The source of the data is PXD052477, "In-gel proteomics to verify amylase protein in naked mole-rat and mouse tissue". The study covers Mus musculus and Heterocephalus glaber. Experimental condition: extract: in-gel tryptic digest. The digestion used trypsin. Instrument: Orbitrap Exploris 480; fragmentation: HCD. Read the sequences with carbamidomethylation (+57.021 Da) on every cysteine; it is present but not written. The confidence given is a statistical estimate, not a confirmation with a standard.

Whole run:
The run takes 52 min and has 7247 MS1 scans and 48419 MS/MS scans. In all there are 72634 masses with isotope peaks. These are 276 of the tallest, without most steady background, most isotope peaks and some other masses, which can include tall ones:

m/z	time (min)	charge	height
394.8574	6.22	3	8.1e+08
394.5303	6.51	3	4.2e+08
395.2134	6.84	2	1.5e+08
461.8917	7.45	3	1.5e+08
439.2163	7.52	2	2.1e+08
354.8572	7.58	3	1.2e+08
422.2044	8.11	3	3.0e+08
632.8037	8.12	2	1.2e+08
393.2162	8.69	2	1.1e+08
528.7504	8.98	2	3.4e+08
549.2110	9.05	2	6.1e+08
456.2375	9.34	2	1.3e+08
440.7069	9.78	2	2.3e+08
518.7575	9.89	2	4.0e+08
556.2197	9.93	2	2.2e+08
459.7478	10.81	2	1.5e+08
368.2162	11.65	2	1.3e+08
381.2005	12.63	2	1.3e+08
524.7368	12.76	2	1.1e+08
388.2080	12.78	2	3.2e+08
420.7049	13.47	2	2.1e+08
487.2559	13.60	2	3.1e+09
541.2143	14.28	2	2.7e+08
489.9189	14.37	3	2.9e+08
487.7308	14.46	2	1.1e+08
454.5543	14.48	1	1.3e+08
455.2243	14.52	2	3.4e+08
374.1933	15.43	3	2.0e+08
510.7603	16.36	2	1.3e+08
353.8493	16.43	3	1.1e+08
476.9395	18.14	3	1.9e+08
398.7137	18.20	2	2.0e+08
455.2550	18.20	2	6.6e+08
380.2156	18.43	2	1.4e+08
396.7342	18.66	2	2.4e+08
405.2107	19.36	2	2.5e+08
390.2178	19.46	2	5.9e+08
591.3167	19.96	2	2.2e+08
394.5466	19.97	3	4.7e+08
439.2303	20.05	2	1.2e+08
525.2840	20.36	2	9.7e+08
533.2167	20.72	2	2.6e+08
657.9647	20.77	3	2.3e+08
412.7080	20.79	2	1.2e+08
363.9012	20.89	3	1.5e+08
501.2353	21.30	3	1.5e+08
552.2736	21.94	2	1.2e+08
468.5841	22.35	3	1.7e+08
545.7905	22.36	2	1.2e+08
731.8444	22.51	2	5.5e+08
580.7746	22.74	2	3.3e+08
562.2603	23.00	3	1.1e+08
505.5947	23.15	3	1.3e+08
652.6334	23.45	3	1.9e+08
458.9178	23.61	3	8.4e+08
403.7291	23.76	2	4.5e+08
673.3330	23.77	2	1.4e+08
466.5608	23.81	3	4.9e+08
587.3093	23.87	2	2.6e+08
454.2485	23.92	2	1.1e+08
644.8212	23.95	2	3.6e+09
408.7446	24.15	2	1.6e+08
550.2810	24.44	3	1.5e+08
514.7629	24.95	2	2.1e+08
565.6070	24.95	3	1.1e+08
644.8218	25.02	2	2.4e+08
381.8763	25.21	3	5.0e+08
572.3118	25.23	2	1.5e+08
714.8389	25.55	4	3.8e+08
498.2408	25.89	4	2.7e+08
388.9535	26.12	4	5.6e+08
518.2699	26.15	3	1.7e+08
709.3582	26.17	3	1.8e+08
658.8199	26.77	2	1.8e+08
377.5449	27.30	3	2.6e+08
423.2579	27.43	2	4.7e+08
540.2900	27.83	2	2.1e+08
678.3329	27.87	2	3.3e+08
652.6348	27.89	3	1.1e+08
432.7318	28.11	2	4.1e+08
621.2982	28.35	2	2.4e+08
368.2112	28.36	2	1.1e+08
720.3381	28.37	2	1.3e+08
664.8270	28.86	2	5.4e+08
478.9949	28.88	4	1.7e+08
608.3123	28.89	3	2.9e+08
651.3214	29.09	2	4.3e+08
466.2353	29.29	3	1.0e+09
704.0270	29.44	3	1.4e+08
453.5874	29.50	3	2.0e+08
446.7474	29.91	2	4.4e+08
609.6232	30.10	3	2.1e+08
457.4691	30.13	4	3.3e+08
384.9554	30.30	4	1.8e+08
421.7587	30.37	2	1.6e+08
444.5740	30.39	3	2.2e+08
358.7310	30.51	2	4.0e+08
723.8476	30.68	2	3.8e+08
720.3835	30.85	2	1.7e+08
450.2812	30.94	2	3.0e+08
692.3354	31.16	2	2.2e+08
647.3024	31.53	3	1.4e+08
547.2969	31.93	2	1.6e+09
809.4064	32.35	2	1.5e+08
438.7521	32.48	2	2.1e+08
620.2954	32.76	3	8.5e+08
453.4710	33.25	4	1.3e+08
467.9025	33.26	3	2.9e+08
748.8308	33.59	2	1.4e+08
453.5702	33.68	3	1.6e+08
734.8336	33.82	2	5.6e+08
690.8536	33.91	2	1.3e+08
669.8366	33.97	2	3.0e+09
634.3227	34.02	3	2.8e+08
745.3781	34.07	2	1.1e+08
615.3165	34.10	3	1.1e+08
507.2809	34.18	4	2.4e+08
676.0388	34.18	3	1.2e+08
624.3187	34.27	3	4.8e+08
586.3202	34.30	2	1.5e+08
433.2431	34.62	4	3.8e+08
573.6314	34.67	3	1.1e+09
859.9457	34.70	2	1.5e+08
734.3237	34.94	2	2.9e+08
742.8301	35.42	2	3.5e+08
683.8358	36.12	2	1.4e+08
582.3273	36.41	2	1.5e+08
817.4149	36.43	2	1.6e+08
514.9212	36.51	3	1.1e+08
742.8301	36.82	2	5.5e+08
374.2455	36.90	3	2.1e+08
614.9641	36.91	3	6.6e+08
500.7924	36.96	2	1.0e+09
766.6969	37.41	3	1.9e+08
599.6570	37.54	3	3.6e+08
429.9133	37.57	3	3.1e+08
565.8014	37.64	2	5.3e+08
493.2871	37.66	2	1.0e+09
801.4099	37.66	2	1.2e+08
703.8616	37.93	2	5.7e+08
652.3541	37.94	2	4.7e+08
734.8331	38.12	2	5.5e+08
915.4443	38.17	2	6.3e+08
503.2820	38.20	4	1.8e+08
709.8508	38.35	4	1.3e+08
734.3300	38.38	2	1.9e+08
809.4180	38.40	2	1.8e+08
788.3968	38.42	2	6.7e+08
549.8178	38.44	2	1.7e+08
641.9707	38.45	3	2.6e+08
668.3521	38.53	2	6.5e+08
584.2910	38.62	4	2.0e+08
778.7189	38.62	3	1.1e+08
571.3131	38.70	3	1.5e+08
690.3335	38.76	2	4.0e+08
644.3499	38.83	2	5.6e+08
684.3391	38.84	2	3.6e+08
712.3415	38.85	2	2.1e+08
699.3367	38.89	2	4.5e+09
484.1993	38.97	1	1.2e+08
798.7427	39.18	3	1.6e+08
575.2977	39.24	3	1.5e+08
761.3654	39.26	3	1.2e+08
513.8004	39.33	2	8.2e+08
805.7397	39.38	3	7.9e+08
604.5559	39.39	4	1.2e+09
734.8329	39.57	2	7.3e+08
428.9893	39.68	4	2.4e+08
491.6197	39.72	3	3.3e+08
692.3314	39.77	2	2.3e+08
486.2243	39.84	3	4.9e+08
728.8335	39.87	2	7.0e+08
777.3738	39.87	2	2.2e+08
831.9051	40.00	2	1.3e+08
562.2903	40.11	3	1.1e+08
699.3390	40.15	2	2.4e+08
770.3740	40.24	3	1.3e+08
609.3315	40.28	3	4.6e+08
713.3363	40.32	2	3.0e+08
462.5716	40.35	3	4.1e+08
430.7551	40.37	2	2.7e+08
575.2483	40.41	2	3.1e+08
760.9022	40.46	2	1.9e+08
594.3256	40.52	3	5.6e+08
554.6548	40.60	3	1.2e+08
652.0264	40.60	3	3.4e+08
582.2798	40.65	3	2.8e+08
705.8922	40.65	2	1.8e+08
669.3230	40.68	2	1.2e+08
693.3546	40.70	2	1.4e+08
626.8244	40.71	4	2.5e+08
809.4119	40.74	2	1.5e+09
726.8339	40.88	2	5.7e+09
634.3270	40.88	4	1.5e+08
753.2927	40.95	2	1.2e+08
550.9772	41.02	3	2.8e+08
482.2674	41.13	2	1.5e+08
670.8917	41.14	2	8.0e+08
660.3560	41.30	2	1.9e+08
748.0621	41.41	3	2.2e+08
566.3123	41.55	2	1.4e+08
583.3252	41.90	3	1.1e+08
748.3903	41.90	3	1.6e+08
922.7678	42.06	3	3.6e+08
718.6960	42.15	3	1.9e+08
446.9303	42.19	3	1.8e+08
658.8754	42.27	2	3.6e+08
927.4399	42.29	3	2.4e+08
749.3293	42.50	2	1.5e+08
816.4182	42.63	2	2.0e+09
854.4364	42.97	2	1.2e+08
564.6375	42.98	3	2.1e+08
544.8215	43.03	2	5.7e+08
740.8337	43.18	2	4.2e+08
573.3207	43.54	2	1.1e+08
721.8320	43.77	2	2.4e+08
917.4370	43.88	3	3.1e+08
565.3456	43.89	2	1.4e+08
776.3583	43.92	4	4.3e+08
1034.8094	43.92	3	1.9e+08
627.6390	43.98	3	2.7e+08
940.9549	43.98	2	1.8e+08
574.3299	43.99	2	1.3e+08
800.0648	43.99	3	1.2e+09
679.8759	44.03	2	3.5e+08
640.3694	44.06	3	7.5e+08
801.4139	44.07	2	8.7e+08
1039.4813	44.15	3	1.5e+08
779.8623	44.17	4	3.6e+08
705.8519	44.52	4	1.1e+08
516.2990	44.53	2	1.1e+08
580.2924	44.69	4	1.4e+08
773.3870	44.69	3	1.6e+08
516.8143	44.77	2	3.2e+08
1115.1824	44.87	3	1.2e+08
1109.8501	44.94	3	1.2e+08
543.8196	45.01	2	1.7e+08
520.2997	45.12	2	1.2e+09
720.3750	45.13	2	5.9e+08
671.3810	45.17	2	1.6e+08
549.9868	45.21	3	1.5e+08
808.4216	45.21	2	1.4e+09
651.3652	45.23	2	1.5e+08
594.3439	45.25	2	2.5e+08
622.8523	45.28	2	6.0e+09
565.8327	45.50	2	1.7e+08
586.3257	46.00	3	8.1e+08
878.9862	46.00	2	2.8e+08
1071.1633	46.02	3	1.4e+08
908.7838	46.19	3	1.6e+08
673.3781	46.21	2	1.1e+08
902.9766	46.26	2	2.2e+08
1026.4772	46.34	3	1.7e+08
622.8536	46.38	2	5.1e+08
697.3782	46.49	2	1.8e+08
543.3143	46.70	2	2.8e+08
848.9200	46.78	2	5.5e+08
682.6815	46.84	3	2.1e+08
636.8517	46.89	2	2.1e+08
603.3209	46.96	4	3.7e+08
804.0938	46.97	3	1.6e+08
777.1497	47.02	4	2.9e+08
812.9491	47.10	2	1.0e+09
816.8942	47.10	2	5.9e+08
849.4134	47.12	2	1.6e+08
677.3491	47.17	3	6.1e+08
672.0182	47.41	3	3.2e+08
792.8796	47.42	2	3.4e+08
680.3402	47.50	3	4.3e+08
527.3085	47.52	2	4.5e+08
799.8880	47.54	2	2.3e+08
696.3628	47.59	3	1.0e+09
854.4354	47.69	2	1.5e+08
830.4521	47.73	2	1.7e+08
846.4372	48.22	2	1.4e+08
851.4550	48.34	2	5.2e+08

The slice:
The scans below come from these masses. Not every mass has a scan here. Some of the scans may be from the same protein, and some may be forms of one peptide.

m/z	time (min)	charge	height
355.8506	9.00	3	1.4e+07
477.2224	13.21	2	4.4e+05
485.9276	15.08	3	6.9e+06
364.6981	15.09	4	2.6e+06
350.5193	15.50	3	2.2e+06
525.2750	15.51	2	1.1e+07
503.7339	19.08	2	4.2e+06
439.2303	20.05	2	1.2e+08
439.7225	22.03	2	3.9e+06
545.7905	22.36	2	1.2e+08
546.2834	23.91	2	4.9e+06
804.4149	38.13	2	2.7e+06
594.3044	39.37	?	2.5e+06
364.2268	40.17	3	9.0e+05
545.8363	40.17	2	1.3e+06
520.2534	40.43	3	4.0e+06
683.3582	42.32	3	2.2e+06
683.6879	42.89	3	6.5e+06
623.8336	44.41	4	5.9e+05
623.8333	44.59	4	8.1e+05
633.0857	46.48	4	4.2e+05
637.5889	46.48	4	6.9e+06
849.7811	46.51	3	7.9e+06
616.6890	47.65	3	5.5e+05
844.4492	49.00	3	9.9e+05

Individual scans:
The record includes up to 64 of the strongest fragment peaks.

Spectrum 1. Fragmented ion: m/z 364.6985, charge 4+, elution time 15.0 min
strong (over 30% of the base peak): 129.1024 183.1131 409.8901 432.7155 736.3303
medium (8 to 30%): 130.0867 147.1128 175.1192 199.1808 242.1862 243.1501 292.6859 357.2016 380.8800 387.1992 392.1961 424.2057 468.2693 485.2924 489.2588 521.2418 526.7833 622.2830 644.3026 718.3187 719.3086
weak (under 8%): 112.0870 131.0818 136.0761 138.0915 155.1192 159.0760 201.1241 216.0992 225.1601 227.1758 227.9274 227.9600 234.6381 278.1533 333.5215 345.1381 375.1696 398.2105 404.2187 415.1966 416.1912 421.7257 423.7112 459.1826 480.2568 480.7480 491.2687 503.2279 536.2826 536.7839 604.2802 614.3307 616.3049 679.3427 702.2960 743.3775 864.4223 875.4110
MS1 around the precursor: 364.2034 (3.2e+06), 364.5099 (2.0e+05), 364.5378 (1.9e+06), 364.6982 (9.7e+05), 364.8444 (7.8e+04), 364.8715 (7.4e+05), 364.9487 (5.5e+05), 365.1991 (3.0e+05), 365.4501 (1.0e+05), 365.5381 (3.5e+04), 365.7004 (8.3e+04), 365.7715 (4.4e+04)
Candidate peptides:
#1 EVSAAREEVPGRR	very high
From: V-type proton ATPase subunit B, brain isoform (Atp6v1b2, P62814, Mus musculus) (or a close relative)
Fragment ions:
y(1)	175.1192
y(3)+++	130.0867
y(4)	485.2924
y(4)++	243.1501
y(5)++	292.6859
y(6)++	357.2016
y(7)++	421.7257
y(8)+++	333.5215
y(10)+++	380.8800
y(11)+++	409.8901
b(6)	614.3307
b(7)	743.3775
y(4)-NH3	468.2693
y(4)-NH3++	234.6381
y(8)-NH3++	491.2687
y(9)-NH3++	526.7833
a(2)	201.1241
int. REE	415.1966
Imm-R-NH3	112.0870

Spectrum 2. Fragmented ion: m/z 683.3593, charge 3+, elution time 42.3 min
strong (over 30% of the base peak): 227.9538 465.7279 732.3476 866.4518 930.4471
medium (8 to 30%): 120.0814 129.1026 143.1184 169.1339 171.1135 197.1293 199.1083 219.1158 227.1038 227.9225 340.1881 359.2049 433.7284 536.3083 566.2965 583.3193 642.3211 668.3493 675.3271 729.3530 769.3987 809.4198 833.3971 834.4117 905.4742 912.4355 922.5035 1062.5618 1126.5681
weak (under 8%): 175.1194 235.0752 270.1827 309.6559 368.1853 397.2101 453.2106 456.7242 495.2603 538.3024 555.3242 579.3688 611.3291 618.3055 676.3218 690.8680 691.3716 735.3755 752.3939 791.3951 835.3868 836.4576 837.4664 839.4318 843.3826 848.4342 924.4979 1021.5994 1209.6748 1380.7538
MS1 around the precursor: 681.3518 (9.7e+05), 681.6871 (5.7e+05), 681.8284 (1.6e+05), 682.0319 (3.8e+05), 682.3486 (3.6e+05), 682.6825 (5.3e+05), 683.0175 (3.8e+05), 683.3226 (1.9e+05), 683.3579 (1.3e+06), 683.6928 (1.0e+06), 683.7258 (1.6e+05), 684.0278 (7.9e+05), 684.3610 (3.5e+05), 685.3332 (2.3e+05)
Candidate peptides:
#1 GIVNGAAPELPVPTGGPM[Oxidation]AGAR	very high
From: V-type proton ATPase subunit B, brain isoform (Atp6v1b2, P62814, Mus musculus)
Fragment ions:
y(1)	175.1194
y(6)	618.3055
y(6)++	309.6559
y(7)	675.3271
y(8)	732.3476
y(9)	833.3971
y(10)	930.4471
y(10)++	465.7279
y(12)	1126.5681
b(2)	171.1135
b(3)	270.1827
b(7)	583.3193
b(9)	809.4198
b(10)	922.5035
y(8)-CH4SO	668.3493
y(9)-CH4SO	769.3987
y(10)-CH4SO	866.4518
y(10)-H2O	912.4355
y(10)-CH4SO++	433.7284
y(10)-H2O++	456.7242
y(13)-H2O++	611.3291
b(6)-NH3	495.2603
b(7)-NH3	566.2965
b(10)-NH3	905.4742
a(2)	143.1184
a(7)	555.3242
int. PV-CO	169.1339
int. PV	197.1293
int. PT	199.1083
int. PE	227.1038
int. PEL	340.1881
int. PELPV	536.3083

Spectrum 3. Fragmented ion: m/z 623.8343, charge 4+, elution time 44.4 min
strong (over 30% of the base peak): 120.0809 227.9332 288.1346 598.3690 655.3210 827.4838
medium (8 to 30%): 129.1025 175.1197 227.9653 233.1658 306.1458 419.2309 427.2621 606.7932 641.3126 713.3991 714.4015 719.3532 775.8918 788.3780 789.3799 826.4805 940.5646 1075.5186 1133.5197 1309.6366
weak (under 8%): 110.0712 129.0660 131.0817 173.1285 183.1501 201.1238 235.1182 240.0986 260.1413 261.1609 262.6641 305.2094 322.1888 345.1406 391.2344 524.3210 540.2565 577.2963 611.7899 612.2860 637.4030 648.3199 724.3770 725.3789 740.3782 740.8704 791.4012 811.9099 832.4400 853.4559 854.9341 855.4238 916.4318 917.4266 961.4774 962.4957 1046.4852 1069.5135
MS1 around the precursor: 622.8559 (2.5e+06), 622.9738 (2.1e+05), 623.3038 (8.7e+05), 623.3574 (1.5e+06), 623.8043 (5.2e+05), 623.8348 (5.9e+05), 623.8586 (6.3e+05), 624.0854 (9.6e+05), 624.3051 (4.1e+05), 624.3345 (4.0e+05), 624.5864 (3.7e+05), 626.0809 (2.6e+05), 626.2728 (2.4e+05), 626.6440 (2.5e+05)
Candidate peptides:
#1 GQKIPIFSAAGLPHNEIAAQ[Deamidated]ICR	high
From: V-type proton ATPase subunit B, brain isoform (Atp6v1b2, P62814, Mus musculus) (or a close relative)
Fragment ions:
y(1)	175.1197
y(5)	648.3199
y(6)	719.3532
y(7)	832.4400
y(8)	961.4774
y(9)	1075.5186
y(10)++	606.7932
y(11)	1309.6366
y(11)++	655.3210
y(13)++	740.3782
y(14)++	775.8918
y(16)++	854.9341
b(4)	427.2621
b(5)	524.3210
b(5)++	262.6641
b(6)	637.4030
int. FSA-H2O	288.1346
int. FSA	306.1458
int. IFSA	419.2309
Imm-H	110.0712
Imm-F	120.0809

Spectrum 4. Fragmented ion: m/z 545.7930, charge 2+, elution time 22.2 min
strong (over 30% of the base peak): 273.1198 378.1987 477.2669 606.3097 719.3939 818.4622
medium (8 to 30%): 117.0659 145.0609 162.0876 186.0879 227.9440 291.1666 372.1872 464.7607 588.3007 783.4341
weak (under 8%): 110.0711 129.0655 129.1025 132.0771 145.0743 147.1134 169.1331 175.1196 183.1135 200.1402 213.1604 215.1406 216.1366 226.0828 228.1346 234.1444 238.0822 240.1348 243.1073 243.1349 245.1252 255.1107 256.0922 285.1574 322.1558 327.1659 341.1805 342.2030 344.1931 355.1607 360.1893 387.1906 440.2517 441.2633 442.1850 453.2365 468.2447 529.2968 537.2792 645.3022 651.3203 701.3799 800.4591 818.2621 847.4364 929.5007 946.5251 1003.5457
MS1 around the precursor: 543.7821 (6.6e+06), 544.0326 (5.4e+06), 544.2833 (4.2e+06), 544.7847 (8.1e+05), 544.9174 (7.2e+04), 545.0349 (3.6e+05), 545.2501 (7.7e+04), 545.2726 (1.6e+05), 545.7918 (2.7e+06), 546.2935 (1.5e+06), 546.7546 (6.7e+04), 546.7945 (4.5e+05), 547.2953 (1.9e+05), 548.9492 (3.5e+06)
Candidate peptides:
#1 SGQVLEVSGSK	very high
From: V-type proton ATPase subunit B, brain isoform (Atp6v1b2, P62814, Mus musculus)
Fragment ions:
y(1)	147.1134
y(2)	234.1444
y(3)	291.1666
y(4)	378.1987
y(5)	477.2669
y(6)	606.3097
y(7)	719.3939
y(8)	818.4622
y(9)	946.5251
y(10)	1003.5457
b(2)	145.0609
b(3)	273.1198
b(4)	372.1872
y(1)-H2O	129.1025
y(2)-H2O	216.1366
y(4)-H2O	360.1893
y(6)-H2O	588.3007
y(7)-H2O	701.3799
y(8)-H2O	800.4591
y(9)-NH3	929.5007
y(9)-H2O++	464.7607
b(3)-H2O	255.1107
b(3)-NH3	256.0922
b(4)-NH3	355.1607
b(5)-NH3	468.2447
a(2)	117.0659
a(3)	245.1252
a(4)	344.1931
precursor-NH3++	537.2792
int. GQ	186.0879
int. QV-CO	200.1402
int. VL	213.1604
int. LE-CO	215.1406
int. QV	228.1346
int. LE	243.1349
int. GQV	285.1574
int. VLE	342.2030

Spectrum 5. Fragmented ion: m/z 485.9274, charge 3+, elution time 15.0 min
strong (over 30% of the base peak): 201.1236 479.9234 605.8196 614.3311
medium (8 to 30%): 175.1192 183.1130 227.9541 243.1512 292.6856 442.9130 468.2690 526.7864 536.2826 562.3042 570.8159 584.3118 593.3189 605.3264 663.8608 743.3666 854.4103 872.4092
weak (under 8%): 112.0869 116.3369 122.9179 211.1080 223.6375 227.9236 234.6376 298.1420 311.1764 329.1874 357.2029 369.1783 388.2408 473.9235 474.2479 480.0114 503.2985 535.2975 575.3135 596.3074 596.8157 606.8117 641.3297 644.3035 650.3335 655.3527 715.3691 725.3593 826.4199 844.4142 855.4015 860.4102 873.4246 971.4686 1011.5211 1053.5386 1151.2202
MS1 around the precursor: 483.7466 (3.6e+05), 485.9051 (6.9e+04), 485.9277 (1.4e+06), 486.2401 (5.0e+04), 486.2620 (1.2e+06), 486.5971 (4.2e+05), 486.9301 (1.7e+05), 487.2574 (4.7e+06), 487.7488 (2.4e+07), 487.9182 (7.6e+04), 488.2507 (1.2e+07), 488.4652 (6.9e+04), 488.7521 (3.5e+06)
Same neutral mass as scan 1, in a different charge state and at about the same time. The peaks in common include scan 1's b(6), b(7), y(1), y(4)++, y(5)++ and y(6)++.
Candidate peptides:
#1 EVSAAREEVPGRR	very high
From: V-type proton ATPase subunit B, brain isoform (Atp6v1b2, P62814, Mus musculus) (or a close relative)
Fragment ions:
y(1)	175.1192
y(3)	388.2408
y(4)++	243.1512
y(5)++	292.6856
y(6)++	357.2029
y(9)++	535.2975
y(10)++	570.8159
y(12)++	663.8608
y(12)+++	442.9130
b(6)	614.3311
b(7)	743.3666
b(8)	872.4092
b(9)	971.4686
b(12)++	641.3297
y(4)-NH3	468.2690
y(4)-NH3++	234.6376
y(9)-NH3++	526.7864
y(10)-NH3++	562.3042
y(11)-H2O++	605.3264
y(11)-NH3++	605.8196
y(12)-NH3++	655.3527
b(2)-H2O	211.1080
b(3)-H2O	298.1420
b(4)-H2O	369.1783
b(6)-H2O	596.3074
b(7)-H2O	725.3593
b(8)-H2O	854.4103
a(2)	201.1236
a(7)	715.3691
a(8)	844.4142
precursor-H2O+++	479.9234
Imm-R-NH3	112.0869

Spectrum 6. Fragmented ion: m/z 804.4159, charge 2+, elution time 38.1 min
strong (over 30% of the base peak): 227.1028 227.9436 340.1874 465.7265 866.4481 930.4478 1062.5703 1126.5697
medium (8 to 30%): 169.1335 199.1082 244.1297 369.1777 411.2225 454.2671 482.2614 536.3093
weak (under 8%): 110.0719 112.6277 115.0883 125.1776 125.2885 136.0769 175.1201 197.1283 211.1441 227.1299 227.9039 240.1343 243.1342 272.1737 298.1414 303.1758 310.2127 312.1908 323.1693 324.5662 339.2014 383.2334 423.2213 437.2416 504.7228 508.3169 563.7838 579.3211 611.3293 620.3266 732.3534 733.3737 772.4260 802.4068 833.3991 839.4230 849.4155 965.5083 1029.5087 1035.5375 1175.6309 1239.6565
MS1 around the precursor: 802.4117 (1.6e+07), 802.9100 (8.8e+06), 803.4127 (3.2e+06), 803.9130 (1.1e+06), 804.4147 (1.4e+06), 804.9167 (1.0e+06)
Against scan 2, the neutral mass is about 440.24 Da lighter. Recurring here: that scan's y(1), y(8), y(9), y(10), y(10)++ and y(12). Shifted by that mass: that scan's b(9) to 369.1777 (b(4) here), b(10) to 482.2614 (b(5) here).
Candidate peptides:
#1 AAPELPVPTGGPM[Oxidation]AGAR	very high
From: V-type proton ATPase subunit B, brain isoform (Atp6v1b2, P62814, Mus musculus)
Fragment ions:
y(1)	175.1201
y(3)	303.1758
y(8)	732.3534
y(9)	833.3991
y(10)	930.4478
y(10)++	465.7265
y(11)	1029.5087
y(12)	1126.5697
y(12)++	563.7838
y(13)	1239.6565
y(13)++	620.3266
y(15)++	733.3737
b(3)	240.1343
b(4)	369.1777
b(5)	482.2614
b(6)	579.3211
y(10)-CH4SO	866.4481
y(12)-CH4SO	1062.5703
y(13)-H2O++	611.3293
a(2)	115.0883
a(5)	454.2671
int. APE	298.1414
int. LPV	310.2127
int. PEL	340.1874
int. APEL	411.2225
int. PELP	437.2416
int. PELPV	536.3093

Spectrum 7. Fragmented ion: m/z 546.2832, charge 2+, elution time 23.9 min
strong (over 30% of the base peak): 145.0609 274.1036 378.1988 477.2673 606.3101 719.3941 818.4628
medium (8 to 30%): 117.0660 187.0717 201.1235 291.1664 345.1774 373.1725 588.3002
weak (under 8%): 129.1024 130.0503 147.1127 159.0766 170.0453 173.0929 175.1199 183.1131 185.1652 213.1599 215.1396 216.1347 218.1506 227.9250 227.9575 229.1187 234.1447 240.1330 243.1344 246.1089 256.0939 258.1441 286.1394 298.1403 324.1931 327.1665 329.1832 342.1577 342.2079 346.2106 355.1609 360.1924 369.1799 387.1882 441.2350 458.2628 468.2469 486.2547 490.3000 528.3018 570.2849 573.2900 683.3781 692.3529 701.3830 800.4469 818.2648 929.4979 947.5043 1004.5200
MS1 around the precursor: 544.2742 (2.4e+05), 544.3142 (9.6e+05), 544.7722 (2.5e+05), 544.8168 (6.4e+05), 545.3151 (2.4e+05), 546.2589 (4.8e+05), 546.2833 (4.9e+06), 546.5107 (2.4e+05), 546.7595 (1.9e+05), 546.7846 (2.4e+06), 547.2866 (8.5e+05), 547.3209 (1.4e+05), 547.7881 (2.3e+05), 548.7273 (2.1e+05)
Compared with scan 4, this peptide measures about 0.98 Da heavier. Recurring here: that scan's y(1), y(2), y(3), y(4), y(5), y(6), y(7) and y(8). Moved by the same mass: that scan's b(3) to 274.1036, b(4) to 373.1725, y(9) to 947.5043, y(10) to 1004.5200.
Candidate peptides:
#1 SGQ[Deamidated]VLEVSGSK	very high
From: V-type proton ATPase subunit B, brain isoform (Atp6v1b2, P62814, Mus musculus)
Fragment ions:
y(1)	147.1127
y(2)	234.1447
y(3)	291.1664
y(4)	378.1988
y(5)	477.2673
y(6)	606.3101
y(7)	719.3941
y(8)	818.4628
y(9)	947.5043
y(10)	1004.5200
b(2)	145.0609
b(3)	274.1036
b(4)	373.1725
b(5)	486.2547
y(1)-H2O	129.1024
y(2)-H2O	216.1347
y(4)-H2O	360.1924
y(6)-H2O	588.3002
y(7)-H2O	701.3830
y(8)-H2O	800.4469
y(9)-H2O	929.4979
b(3)-H2O	256.0939
b(4)-H2O	355.1609
b(5)-H2O	468.2469
a(2)	117.0660
a(3)	246.1089
a(4)	345.1774
a(5)	458.2628
int. GQ[Deamidated]-CO	159.0766
int. VL-CO	185.1652
int. GQ[Deamidated]	187.0717
int. Q[Deamidated]V-CO	201.1235
int. VL	213.1599
int. LE-CO	215.1396
int. Q[Deamidated]V	229.1187
int. LE	243.1344
int. GQ[Deamidated]V	286.1394

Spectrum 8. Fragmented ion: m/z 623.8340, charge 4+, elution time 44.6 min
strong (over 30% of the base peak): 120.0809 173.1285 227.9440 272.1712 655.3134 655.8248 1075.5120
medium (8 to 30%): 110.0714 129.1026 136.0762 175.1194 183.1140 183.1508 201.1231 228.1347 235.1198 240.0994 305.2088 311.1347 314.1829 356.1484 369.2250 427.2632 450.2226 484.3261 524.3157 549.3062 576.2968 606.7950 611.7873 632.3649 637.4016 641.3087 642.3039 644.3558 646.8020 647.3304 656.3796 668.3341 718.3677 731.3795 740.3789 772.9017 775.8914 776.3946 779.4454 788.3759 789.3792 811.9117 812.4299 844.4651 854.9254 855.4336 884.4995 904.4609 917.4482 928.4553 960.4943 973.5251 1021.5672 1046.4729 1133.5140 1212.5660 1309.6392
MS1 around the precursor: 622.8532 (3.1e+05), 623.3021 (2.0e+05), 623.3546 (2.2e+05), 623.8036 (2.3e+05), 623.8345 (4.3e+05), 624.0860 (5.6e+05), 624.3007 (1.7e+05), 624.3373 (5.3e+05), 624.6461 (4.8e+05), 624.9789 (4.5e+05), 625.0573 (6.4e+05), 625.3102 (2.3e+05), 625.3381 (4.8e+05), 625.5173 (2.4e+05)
Same precursor as scan 3 and at about the same time. A modification may sit on another residue here, which would move the fragments between the two sites. Recurring here: that scan's y(1), y(9), y(10)++, y(11), y(11)++, y(13)++, y(14)++ and y(16)++.
Candidate peptides:
#1 GQKIPIFSAAGLPHN[Deamidated]EIAAQICR	very high
From: V-type proton ATPase subunit B, brain isoform (Atp6v1b2, P62814, Mus musculus) (or a close relative)
Fragment ions:
y(1)	175.1194
y(4)	576.2968
y(5)	647.3304
y(6)	718.3677
y(8)	960.4943
y(9)	1075.5120
y(10)	1212.5660
y(10)++	606.7950
y(11)	1309.6392
y(11)++	655.3134
y(13)++	740.3789
y(14)++	775.8914
y(16)++	854.9254
y(17)++	928.4553
y(22)+++	812.4299
b(3)	314.1829
b(4)	427.2632
b(5)	524.3157
b(6)	637.4016
y(11)-NH3++	646.8020
y(13)-H2O++	731.3795
b(13)-NH3++	632.3649
int. PH	235.1198
Imm-H	110.0714
Imm-F	120.0809
y(14)++ isotope	776.3946
y(16)++ isotope	855.4336

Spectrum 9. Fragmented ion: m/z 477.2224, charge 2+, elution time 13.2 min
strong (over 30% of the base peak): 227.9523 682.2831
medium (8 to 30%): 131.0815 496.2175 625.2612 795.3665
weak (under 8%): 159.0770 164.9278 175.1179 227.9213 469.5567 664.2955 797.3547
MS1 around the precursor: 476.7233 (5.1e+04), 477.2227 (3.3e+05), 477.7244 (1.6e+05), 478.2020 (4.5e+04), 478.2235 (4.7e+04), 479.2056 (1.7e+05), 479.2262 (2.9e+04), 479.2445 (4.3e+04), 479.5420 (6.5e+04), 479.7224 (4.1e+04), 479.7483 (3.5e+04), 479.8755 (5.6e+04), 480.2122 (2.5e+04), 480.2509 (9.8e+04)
Candidate peptides:
#1 SAIGEGM[Dioxidation]TR	high
From: V-type proton ATPase subunit B, brain isoform (Atp6v1b2, P62814, Mus musculus) (or a close relative)
Fragment ions:
y(1)	175.1179
y(4)	496.2175
y(5)	625.2612
y(6)	682.2831
y(7)	795.3665
b(2)	159.0770
a(2)	131.0815

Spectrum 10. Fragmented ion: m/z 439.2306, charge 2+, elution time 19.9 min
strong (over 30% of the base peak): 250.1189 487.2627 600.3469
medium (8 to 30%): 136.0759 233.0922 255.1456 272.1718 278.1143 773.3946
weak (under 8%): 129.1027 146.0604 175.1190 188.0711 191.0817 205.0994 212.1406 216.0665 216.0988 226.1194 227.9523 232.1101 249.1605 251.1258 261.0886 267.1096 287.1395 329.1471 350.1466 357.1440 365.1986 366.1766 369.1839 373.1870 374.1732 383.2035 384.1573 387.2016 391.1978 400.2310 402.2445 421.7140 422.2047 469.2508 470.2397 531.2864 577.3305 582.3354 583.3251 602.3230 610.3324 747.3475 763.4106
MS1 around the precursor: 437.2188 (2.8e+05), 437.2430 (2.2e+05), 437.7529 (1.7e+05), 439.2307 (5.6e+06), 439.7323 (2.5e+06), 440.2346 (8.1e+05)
Candidate peptides:
#1 NYLSQPR	very high
From: V-type proton ATPase subunit B, brain isoform (Atp6v1b2, P62814, Mus musculus)
Fragment ions:
y(1)	175.1190
y(2)	272.1718
y(3)	400.2310
y(4)	487.2627
y(5)	600.3469
y(6)	763.4106
b(2)	278.1143
b(3)	391.1978
y(2)-NH3	255.1456
y(3)-NH3	383.2035
y(4)-H2O	469.2508
y(4)-NH3	470.2397
y(5)-H2O	582.3354
y(5)-NH3	583.3251
b(2)-NH3	261.0886
b(3)-H2O	373.1870
b(3)-NH3	374.1732
a(2)	250.1189
int. SQ	216.0988
int. QP	226.1194
Imm-Y	136.0759

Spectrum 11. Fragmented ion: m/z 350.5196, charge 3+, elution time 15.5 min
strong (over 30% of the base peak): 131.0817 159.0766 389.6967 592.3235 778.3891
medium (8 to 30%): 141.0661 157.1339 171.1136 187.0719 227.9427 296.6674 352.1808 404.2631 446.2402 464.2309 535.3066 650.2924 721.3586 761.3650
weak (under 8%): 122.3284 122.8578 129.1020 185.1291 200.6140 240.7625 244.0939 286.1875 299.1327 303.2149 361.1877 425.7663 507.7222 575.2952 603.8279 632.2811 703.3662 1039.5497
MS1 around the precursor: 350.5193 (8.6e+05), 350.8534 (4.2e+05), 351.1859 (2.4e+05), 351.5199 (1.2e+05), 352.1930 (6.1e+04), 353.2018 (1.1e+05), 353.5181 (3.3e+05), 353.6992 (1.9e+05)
Against scan 9, the neutral mass is about 96.11 Da heavier. Shared peaks include that scan's b(2). Shifted by that mass: scan 9's y(4) to 592.3235 (y(5) here), y(5) to 721.3586 (y(6) here), y(6) to 778.3891 (y(7) here).
Candidate peptides:
#1 SAIGEGMTRK	very high
From: V-type proton ATPase subunit B, brain isoform (Atp6v1b2, P62814, Mus musculus) (or a close relative)
Fragment ions:
y(2)	303.2149
y(3)	404.2631
y(4)	535.3066
y(5)	592.3235
y(5)++	296.6674
y(6)	721.3586
y(6)++	361.1877
y(7)	778.3891
y(7)++	389.6967
y(8)++	446.2402
b(2)	159.0766
y(1)-H2O	129.1020
y(2)-NH3	286.1875
y(5)-NH3	575.2952
y(6)-H2O++	352.1808
y(7)-NH3	761.3650
b(2)-H2O	141.0661
a(2)	131.0817
int. AI-CO	157.1339
int. IG	171.1136
int. AI	185.1291
int. GE	187.0719
int. GEG	244.0939

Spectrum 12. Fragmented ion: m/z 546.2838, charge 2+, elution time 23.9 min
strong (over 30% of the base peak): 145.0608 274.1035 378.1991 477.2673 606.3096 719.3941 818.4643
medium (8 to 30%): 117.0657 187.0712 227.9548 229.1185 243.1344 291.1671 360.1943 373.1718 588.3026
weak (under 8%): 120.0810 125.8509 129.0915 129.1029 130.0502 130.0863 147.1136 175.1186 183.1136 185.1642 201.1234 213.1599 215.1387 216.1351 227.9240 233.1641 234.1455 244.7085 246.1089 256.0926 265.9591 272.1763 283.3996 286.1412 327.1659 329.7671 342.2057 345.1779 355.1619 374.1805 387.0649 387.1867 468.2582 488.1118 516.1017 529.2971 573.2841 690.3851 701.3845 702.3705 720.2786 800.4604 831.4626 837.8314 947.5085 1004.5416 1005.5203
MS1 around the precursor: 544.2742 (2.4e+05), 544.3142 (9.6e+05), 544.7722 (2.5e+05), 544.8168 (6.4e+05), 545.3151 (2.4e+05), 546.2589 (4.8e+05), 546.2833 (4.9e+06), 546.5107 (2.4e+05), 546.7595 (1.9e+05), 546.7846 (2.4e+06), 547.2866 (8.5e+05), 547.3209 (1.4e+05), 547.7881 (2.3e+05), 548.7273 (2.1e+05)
The same precursor as scan 7 and at about the same time. Recurring here: that scan's y(2), y(3), y(4), y(5), y(6), y(7), y(8) and y(9).
Candidate peptides:
#1 SGQ[Deamidated]VLEVSGSK	very high
From: V-type proton ATPase subunit B, brain isoform (Atp6v1b2, P62814, Mus musculus)
Fragment ions:
y(1)	147.1136
y(2)	234.1455
y(3)	291.1671
y(4)	378.1991
y(5)	477.2673
y(6)	606.3096
y(7)	719.3941
y(8)	818.4643
y(9)	947.5085
b(2)	145.0608
b(3)	274.1035
b(4)	373.1718
y(1)-H2O	129.1029
y(1)-NH3	130.0863
y(2)-H2O	216.1351
y(6)-H2O	588.3026
y(7)-H2O	701.3845
y(7)-NH3	702.3705
y(8)-H2O	800.4604
b(3)-H2O	256.0926
b(4)-H2O	355.1619
a(2)	117.0657
a(3)	246.1089
a(4)	345.1779
int. VL-CO	185.1642
int. GQ[Deamidated]	187.0712
int. Q[Deamidated]V-CO	201.1234
int. VL	213.1599
int. LE-CO	215.1387
int. Q[Deamidated]V	229.1185
int. LE	243.1344
int. GQ[Deamidated]V	286.1412
int. Q[Deamidated]VL	342.2057

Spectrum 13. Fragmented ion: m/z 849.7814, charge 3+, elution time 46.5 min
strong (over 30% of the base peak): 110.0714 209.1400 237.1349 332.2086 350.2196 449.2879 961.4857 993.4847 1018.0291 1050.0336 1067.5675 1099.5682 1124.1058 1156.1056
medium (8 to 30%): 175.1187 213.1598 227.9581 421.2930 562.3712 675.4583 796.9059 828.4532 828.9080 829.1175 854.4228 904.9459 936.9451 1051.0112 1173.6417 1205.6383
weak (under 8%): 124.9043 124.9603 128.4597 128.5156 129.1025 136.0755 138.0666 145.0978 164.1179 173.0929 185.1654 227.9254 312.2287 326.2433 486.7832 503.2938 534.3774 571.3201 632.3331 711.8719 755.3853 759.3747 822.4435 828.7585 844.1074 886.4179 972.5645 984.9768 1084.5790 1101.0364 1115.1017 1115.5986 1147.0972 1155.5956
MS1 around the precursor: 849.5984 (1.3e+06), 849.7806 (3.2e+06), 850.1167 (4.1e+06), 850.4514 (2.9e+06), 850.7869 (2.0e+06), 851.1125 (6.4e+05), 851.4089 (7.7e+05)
Candidate peptides:
#1 HVLVILTDM[Oxidation]SSYAEALREVSAAR	very high
From: V-type proton ATPase subunit B, brain isoform (Atp6v1b2, P62814, Mus musculus) (or a close relative)
Fragment ions:
y(1)	175.1187
y(5)	503.2938
y(6)	632.3331
y(9)	972.5645
y(9)++	486.7832
y(13)++	711.8719
y(14)++	755.3853
y(15)++	828.9080
y(16)++	886.4179
y(17)++	936.9451
y(18)++	993.4847
y(19)++	1050.0336
y(20)++	1099.5682
y(21)++	1156.1056
y(22)++	1205.6383
b(2)	237.1349
b(3)	350.2196
b(4)	449.2879
b(5)	562.3712
b(6)	675.4583
y(10)-NH3	1084.5790
y(15)-CH4SO++	796.9059
y(16)-CH4SO++	854.4228
y(17)-CH4SO++	904.9459
y(18)-CH4SO++	961.4857
y(18)-NH3++	984.9768
y(19)-CH4SO++	1018.0291
y(20)-CH4SO++	1067.5675
y(21)-CH4SO++	1124.1058
y(21)-H2O++	1147.0972
y(22)-CH4SO++	1173.6417
b(3)-H2O	332.2086
a(2)	209.1400
a(4)	421.2930
a(5)	534.3774
precursor-CH4SO+++	828.4532
precursor-NH3+++	844.1074
int. VL-CO	185.1654
int. VL	213.1598
int. VLV	312.2287
int. LVI	326.2433
Imm-H	110.0714
Imm-Y	136.0755

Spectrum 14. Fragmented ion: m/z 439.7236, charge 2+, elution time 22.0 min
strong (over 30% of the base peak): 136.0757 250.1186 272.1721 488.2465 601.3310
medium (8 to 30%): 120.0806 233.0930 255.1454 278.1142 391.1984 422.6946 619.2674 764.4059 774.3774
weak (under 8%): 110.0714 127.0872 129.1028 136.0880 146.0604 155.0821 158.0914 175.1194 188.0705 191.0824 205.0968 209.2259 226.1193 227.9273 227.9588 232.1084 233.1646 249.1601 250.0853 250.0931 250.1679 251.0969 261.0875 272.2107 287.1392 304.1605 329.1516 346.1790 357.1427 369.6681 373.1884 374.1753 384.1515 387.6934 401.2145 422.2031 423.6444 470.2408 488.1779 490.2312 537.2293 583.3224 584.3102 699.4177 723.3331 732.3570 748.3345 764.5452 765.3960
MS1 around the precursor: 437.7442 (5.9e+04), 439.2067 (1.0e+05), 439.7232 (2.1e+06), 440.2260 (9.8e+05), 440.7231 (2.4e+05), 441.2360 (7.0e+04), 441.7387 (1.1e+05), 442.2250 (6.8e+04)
Relative to scan 10, this peptide measures about 0.99 Da heavier. Recurring here: that scan's b(2), b(3), y(1) and y(2). Shifted by that mass: that scan's y(3) to 401.2145, y(4) to 488.2465, y(5) to 601.3310.
Candidate peptides:
#1 NYLSQ[Deamidated]PR	very high
From: V-type proton ATPase subunit B, brain isoform (Atp6v1b2, P62814, Mus musculus)
Fragment ions:
y(1)	175.1194
y(2)	272.1721
y(3)	401.2145
y(4)	488.2465
y(5)	601.3310
b(2)	278.1142
b(3)	391.1984
y(1)-NH3	158.0914
y(2)-NH3	255.1454
y(4)-H2O	470.2408
y(5)-H2O	583.3224
y(5)-NH3	584.3102
b(2)-NH3	261.0875
b(3)-H2O	373.1884
b(3)-NH3	374.1753
a(2)	250.1186
Imm-Y	136.0757

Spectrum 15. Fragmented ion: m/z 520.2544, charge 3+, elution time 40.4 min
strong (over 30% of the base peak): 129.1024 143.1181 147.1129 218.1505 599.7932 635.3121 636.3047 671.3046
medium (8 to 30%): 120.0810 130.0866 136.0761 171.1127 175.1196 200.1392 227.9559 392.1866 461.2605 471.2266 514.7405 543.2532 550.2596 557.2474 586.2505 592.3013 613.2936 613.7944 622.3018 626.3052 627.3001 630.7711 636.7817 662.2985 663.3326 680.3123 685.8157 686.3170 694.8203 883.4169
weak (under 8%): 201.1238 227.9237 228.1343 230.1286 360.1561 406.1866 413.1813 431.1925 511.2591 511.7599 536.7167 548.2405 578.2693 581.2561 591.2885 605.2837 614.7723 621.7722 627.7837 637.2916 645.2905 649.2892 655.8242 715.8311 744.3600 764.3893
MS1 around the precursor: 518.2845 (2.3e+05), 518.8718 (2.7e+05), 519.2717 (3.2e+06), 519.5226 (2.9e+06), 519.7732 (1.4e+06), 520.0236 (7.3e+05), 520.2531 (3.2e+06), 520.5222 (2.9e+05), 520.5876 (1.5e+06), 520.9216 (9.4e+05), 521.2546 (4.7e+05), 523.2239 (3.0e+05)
Candidate peptides:
#1 AVVQVFEGTSGIDAK, carrying a calcium ion in place of two protons (+37.947 Da) at an undetermined site	low
From: V-type proton ATPase subunit B, brain isoform (Atp6v1b2, P62814, Mus musculus), if the peptide is right
Fragment ions:
y(1)	147.1129
y(2)	218.1505
y(11)++	581.2561
y(12)++	645.2905
y(13)++	694.8203
y(14)++	744.3600
b(2)	171.1127
y(1)-H2O	129.1024
y(1)-NH3	130.0866
y(2)-H2O	200.1392
y(2)-NH3	201.1238
y(12)-NH3++	636.7817
y(13)-H2O++	685.8157
y(13)-NH3++	686.3170
a(2)	143.1181
Imm-F	120.0810

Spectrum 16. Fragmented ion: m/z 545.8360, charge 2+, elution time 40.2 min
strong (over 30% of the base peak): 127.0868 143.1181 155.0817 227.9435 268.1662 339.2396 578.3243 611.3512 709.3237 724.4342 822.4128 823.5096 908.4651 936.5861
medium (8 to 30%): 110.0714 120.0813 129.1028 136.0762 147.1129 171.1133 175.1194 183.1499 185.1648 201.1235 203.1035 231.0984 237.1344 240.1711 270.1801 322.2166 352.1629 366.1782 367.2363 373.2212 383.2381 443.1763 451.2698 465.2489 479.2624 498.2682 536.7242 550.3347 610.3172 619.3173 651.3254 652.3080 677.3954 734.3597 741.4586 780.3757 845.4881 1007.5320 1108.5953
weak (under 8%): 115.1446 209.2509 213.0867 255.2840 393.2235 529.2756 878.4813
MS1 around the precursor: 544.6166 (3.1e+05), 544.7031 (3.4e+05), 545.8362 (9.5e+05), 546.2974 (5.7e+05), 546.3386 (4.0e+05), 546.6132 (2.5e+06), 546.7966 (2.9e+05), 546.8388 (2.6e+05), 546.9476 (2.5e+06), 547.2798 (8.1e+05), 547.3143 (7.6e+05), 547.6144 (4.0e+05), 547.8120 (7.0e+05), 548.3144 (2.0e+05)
Candidate peptides:
#1 GPLVILDHVK	very high
From: V-type proton ATPase subunit B, brain isoform (Atp6v1b2, P62814, Mus musculus)
Fragment ions:
y(1)	147.1129
y(3)	383.2381
y(4)	498.2682
y(5)	611.3512
y(6)	724.4342
y(7)	823.5096
y(8)	936.5861
b(2)	155.0817
b(3)	268.1662
b(4)	367.2363
b(8)	845.4881
y(1)-H2O	129.1028
a(2)	127.0868
a(3)	240.1711
a(4)	339.2396
int. HV	237.1344
int. DHV	352.1629
int. LDH	366.1782
int. LDHV	465.2489
int. ILDH	479.2624
Imm-H	110.0714

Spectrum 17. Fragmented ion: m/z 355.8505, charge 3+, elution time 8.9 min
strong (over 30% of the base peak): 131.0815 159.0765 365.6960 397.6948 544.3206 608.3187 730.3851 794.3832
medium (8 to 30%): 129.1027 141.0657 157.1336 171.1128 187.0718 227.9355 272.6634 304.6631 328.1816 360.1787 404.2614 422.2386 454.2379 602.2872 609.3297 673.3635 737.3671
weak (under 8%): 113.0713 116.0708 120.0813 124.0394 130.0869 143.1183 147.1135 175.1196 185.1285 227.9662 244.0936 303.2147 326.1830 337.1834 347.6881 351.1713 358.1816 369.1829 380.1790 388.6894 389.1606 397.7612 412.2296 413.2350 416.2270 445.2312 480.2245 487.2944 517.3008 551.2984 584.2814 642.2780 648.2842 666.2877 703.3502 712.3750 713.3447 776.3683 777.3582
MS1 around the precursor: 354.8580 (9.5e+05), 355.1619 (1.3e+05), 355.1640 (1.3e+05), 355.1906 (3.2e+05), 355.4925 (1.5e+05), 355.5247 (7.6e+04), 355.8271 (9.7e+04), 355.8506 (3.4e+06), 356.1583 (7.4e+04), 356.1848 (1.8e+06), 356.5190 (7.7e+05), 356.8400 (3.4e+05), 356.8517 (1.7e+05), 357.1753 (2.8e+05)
Against scan 11, the neutral mass is about 15.99 Da heavier. Recurring here: scan 11's b(2), y(2) and y(3). Moved by the same mass, divided by the ion's charge: that scan's y(4) to 551.2984, y(5) to 608.3187, y(5)++ to 304.6631, y(6) to 737.3671, y(6)++ to 369.1829.
Candidate peptides:
#1 SAIGEGM[Oxidation]TRK	very high
From: V-type proton ATPase subunit B, brain isoform (Atp6v1b2, P62814, Mus musculus) (or a close relative)
Fragment ions:
y(1)	147.1135
y(2)	303.2147
y(3)	404.2614
y(4)	551.2984
y(5)	608.3187
y(5)++	304.6631
y(6)	737.3671
y(6)++	369.1829
y(7)	794.3832
y(7)++	397.6948
y(8)++	454.2379
b(2)	159.0765
y(1)-H2O	129.1027
y(1)-NH3	130.0869
y(5)-CH4SO	544.3206
y(5)-CH4SO++	272.6634
y(6)-CH4SO	673.3635
y(6)-CH4SO++	337.1834
y(6)-H2O++	360.1787
y(7)-CH4SO	730.3851
y(7)-H2O	776.3683
y(7)-NH3	777.3582
y(7)-CH4SO++	365.6960
y(7)-H2O++	388.6894
y(8)-CH4SO++	422.2386
y(8)-H2O++	445.2312
b(2)-H2O	141.0657
a(2)	131.0815
int. IG-CO	143.1183
int. AI-CO	157.1336
int. IG	171.1128
int. AI	185.1285
int. GE	187.0718
int. GEG	244.0936

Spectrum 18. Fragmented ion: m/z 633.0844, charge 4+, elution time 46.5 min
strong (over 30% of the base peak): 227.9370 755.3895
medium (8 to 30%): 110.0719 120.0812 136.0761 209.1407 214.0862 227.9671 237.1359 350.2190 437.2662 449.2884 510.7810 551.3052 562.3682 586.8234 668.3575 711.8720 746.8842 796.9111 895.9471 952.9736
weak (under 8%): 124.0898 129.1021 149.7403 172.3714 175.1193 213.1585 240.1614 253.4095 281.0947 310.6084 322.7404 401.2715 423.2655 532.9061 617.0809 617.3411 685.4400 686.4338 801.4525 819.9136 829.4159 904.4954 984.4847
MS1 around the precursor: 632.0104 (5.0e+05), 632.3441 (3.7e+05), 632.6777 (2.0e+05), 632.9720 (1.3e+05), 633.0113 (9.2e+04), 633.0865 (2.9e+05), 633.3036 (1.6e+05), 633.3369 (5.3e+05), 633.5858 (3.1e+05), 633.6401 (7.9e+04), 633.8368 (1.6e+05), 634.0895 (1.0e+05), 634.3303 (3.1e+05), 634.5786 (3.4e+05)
Compared with scan 13, this peptide measures about 18.01 Da lighter. The peaks in common include scan 13's b(2), b(3), b(4), b(5), y(1), y(13)++ and y(14)++. Shifted by that mass, divided by the ion's charge: that scan's y(18)++ to 984.4847.
Candidate peptides:
#1 HVLVILT[Dehydrated]DM[Oxidation]SSYAEALREVSAAR	low
#2 HVLVILTD[Dehydrated]M[Oxidation]SSYAEALREVSAAR	very low
The site of the modification is ambiguous.
From: V-type proton ATPase subunit B, brain isoform (Atp6v1b2, P62814, Mus musculus) (or a close relative)
Fragment ions, taking the likeliest candidate:
y(1)	175.1193
y(10)++	551.3052
y(11)++	586.8234
y(12)++	668.3575
y(13)++	711.8720
y(14)++	755.3895
y(18)++	984.4847
b(2)	237.1359
b(3)	350.2190
b(4)	449.2884
b(5)	562.3682
b(8)++	437.2662
b(9)++	510.7810
y(14)-NH3++	746.8842
a(2)	209.1407
precursor-CH4SO++++	617.0809
int. VL	213.1585
Imm-H	110.0719
Imm-Y	136.0761

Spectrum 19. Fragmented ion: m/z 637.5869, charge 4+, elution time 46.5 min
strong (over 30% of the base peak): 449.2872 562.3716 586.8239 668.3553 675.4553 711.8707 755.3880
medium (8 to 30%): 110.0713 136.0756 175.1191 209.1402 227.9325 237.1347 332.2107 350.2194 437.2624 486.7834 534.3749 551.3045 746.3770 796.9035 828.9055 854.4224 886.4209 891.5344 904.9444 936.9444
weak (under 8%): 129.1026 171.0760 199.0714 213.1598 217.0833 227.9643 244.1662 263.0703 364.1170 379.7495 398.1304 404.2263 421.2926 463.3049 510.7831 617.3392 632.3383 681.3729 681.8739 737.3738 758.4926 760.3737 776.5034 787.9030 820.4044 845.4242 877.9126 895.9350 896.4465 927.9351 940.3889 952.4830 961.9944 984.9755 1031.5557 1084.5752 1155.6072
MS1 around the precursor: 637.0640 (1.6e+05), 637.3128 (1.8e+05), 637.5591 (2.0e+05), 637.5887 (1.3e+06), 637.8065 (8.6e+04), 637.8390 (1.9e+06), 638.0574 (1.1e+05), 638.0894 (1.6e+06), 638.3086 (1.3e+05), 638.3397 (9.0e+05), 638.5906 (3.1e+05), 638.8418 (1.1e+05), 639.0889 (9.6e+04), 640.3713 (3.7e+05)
The same neutral mass as scan 13, in a different charge state and at about the same time. Recurring here: that scan's y(1), y(6), y(9)++, y(13)++, y(14)++, y(15)++, y(16)++ and y(17)++.
Candidate peptides:
#1 HVLVILTDM[Oxidation]SSYAEALREVSAAR	very high
From: V-type proton ATPase subunit B, brain isoform (Atp6v1b2, P62814, Mus musculus) (or a close relative)
Fragment ions:
y(1)	175.1191
y(4)	404.2263
y(6)	632.3383
y(9)++	486.7834
y(10)++	551.3045
y(11)++	586.8239
y(12)++	668.3553
y(13)++	711.8707
y(14)++	755.3880
y(15)++	828.9055
y(16)++	886.4209
y(17)++	936.9444
b(2)	237.1347
b(3)	350.2194
b(4)	449.2872
b(5)	562.3716
b(6)	675.4553
b(7)	776.5034
b(8)	891.5344
y(10)-NH3	1084.5752
y(11)-NH3	1155.6072
y(14)-H2O++	746.3770
y(15)-CH4SO++	796.9035
y(16)-CH4SO++	854.4224
y(16)-NH3++	877.9126
y(17)-CH4SO++	904.9444
y(17)-H2O++	927.9351
y(18)-NH3++	984.9755
b(3)-H2O	332.2107
b(7)-H2O	758.4926
b(7)-H2O++	379.7495
b(8)-H2O++	437.2624
b(9)-H2O++	510.7831
a(2)	209.1402
a(4)	421.2926
a(5)	534.3749
int. TD-H2O	199.0714
int. VL	213.1598
int. TD	217.0833
int. DM[Oxidation]	263.0703
int. TDM[Oxidation]	364.1170
Imm-H	110.0713
Imm-Y	136.0756

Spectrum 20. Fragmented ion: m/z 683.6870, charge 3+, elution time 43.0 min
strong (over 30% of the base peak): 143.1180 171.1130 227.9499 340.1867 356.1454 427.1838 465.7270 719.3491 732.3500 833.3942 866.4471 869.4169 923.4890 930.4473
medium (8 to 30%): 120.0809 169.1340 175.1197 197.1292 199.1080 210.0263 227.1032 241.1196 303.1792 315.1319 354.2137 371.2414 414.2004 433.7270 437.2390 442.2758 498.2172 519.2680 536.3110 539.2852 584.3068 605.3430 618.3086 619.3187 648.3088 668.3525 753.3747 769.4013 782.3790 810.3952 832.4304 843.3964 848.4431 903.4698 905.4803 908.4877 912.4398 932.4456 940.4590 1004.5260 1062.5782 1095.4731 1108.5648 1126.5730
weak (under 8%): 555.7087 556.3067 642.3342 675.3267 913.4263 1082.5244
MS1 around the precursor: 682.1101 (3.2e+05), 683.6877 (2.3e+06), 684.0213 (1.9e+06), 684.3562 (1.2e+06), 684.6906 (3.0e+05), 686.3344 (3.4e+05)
Relative to scan 2, this peptide measures about 0.98 Da heavier. Shared peaks include scan 2's y(1), y(6), y(7), y(8), y(9), y(10), y(10)++ and y(12). Shifted by that mass: that scan's b(7) to 584.3068, b(9) to 810.3952, b(10) to 923.4890.
Candidate peptides:
#1 GIVN[Deamidated]GAAPELPVPTGGPM[Oxidation]AGAR	high
From: V-type proton ATPase subunit B, brain isoform (Atp6v1b2, P62814, Mus musculus)
Fragment ions:
y(1)	175.1197
y(3)	303.1792
y(6)	618.3086
y(7)	675.3267
y(8)	732.3500
y(9)	833.3942
y(10)	930.4473
y(10)++	465.7270
y(12)	1126.5730
b(2)	171.1130
b(7)	584.3068
b(9)	810.3952
b(10)	923.4890
y(8)-CH4SO	668.3525
y(9)-CH4SO	769.4013
y(10)-CH4SO	866.4471
y(10)-H2O	912.4398
y(10)-NH3	913.4263
y(10)-CH4SO++	433.7270
y(12)-CH4SO	1062.5782
y(12)-H2O	1108.5648
b(10)-H2O	905.4803
a(2)	143.1180
int. N[Deamidated]GAA	315.1319
int. PEL	340.1867
int. PELP	437.2390
int. PELPV	536.3110

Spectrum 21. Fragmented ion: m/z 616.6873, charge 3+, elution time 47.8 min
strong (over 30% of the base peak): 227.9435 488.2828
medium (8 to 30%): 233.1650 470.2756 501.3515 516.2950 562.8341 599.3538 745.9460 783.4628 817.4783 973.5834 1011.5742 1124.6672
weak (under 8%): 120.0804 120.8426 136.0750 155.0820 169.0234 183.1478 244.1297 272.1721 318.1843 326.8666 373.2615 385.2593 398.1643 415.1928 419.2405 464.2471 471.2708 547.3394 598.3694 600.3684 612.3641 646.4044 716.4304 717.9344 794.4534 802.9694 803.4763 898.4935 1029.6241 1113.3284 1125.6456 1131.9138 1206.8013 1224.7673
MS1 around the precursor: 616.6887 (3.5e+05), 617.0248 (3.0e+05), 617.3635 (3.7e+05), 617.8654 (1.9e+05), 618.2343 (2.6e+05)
Candidate peptides:
#1 SGVNGPLVILDHVKFPR	very high
From: V-type proton ATPase subunit B, brain isoform (Atp6v1b2, P62814, Mus musculus)
Fragment ions:
y(2)	272.1721
y(3)	419.2405
y(4)	547.3394
y(5)	646.4044
y(6)	783.4628
y(7)	898.4935
y(8)	1011.5742
y(9)	1124.6672
y(9)++	562.8341
y(10)++	612.3641
y(13)++	745.9460
y(14)++	802.9694
b(3)	244.1297
b(5)	415.1928
y(14)-NH3++	794.4534
b(5)-NH3	398.1643
Imm-F	120.0804
y(14)++ isotope	803.4763

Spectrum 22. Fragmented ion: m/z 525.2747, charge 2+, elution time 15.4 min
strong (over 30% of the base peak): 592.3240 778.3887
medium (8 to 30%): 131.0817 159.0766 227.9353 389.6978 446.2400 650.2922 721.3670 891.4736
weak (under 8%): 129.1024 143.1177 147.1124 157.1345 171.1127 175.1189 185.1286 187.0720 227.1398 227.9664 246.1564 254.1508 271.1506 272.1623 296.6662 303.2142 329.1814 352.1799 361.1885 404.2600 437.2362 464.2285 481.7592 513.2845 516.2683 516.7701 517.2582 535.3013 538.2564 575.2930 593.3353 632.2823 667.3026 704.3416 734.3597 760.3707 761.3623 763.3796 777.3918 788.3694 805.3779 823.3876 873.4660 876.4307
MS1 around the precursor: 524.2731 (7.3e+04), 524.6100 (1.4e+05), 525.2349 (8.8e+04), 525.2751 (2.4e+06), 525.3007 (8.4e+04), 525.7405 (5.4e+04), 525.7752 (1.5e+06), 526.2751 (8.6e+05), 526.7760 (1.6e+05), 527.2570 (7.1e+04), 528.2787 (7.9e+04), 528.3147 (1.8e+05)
Same neutral mass as scan 11, in a different charge state and at about the same time. Recurring here: scan 11's y(4), y(5), y(5)++, y(6), y(6)++, y(7), y(7)++ and y(8)++.
Candidate peptides:
#1 SAIGEGMTRK	very high
From: V-type proton ATPase subunit B, brain isoform (Atp6v1b2, P62814, Mus musculus) (or a close relative)
Fragment ions:
y(1)	147.1124
y(2)	303.2142
y(3)	404.2600
y(4)	535.3013
y(5)	592.3240
y(5)++	296.6662
y(6)	721.3670
y(6)++	361.1885
y(7)	778.3887
y(7)++	389.6978
y(8)	891.4736
y(8)++	446.2400
y(9)++	481.7592
b(2)	159.0766
b(3)	272.1623
b(4)	329.1814
y(1)-H2O	129.1024
y(5)-NH3	575.2930
y(6)-NH3	704.3416
y(6)-H2O++	352.1799
y(7)-H2O	760.3707
y(7)-NH3	761.3623
y(8)-H2O	873.4660
y(8)-H2O++	437.2362
b(3)-H2O	254.1508
a(2)	131.0817
precursor-H2O++	516.2683
int. IG-CO	143.1177
int. AI-CO	157.1345
int. IG	171.1127
int. AI	185.1286
int. GE	187.0720
precursor-H2O++ isotope	516.7701

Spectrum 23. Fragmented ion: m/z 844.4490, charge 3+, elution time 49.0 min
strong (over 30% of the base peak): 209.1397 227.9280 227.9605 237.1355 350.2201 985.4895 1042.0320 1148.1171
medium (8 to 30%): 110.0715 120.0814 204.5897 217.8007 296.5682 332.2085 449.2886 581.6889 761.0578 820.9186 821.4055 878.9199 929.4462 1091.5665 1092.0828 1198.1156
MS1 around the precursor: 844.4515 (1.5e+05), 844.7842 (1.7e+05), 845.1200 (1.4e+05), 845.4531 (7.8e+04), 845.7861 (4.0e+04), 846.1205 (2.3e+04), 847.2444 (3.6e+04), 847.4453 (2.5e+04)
Against scan 19, the neutral mass is about 15.99 Da lighter. Recurring here: that scan's b(2), b(3) and b(4).
Candidate peptides:
#1 HVLVILTDMSSYAEALREVSAAR	low
From: V-type proton ATPase subunit B, brain isoform (Atp6v1b2, P62814, Mus musculus) (or a close relative), if the peptide is right
Fragment ions:
y(18)++	985.4895
y(19)++	1042.0320
y(20)++	1091.5665
y(21)++	1148.1171
b(2)	237.1355
b(3)	350.2201
b(4)	449.2886
b(3)-H2O	332.2085
a(2)	209.1397
Imm-H	110.0715

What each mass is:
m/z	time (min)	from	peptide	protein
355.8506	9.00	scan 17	SAIGEGM[Oxidation]TRK	Atp6v1b2 (or a close relative)
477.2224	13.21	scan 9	SAIGEGM[Dioxidation]TR	Atp6v1b2 (or a close relative)
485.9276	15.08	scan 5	EVSAAREEVPGRR	Atp6v1b2 (or a close relative)
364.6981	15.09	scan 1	EVSAAREEVPGRR	Atp6v1b2 (or a close relative)
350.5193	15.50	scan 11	SAIGEGMTRK	Atp6v1b2 (or a close relative)
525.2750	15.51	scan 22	SAIGEGMTRK	Atp6v1b2 (or a close relative)
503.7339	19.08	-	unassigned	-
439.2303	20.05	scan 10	NYLSQPR	Atp6v1b2
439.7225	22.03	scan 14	NYLSQ[Deamidated]PR	Atp6v1b2
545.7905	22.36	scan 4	SGQVLEVSGSK	Atp6v1b2
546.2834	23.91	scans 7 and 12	SGQ[Deamidated]VLEVSGSK	Atp6v1b2
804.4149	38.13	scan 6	AAPELPVPTGGPM[Oxidation]AGAR	Atp6v1b2
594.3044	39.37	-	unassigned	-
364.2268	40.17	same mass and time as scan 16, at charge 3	GPLVILDHVK	Atp6v1b2
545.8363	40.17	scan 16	GPLVILDHVK	Atp6v1b2
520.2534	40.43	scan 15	AVVQVFEGTSGIDAK and a calcium ion in place of two protons (+37.947 Da), position not fixed by the fragments (only a guess)	Atp6v1b2, if the peptide is right
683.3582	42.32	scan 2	GIVNGAAPELPVPTGGPM[Oxidation]AGAR	Atp6v1b2
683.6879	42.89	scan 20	GIVN[Deamidated]GAAPELPVPTGGPM[Oxidation]AGAR	Atp6v1b2
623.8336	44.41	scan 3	GQKIPIFSAAGLPHNEIAAQ[Deamidated]ICR	Atp6v1b2 (or a close relative)
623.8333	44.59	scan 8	GQKIPIFSAAGLPHN[Deamidated]EIAAQICR	Atp6v1b2 (or a close relative)
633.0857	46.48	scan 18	HVLVILT[Dehydrated]DM[Oxidation]SSYAEALREVSAAR (site uncertain)	Atp6v1b2 (or a close relative)
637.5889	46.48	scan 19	HVLVILTDM[Oxidation]SSYAEALREVSAAR	Atp6v1b2 (or a close relative)
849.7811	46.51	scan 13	HVLVILTDM[Oxidation]SSYAEALREVSAAR	Atp6v1b2 (or a close relative)
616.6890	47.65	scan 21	SGVNGPLVILDHVKFPR	Atp6v1b2
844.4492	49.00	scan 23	HVLVILTDMSSYAEALREVSAAR (uncertain)	Atp6v1b2 (or a close relative), if the peptide is right

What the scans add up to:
- Scans 1, 2, 3, 4, 5, 6, 7, 8, 9, 10, 11, 12, 13, 14, 16, 17, 18, 19, 20, 21 and 22: 11 peptides of V-type proton ATPase subunit B, brain isoform (Atp6v1b2, P62814, Mus musculus). These scans cover residues 8-29, 38-44, 51-67, 83-93, 186-208, 292-321 and 404-413 of its 511 residues. 5 of the peptides could also come from a close relative. Scans 15 and 23 may belong here too.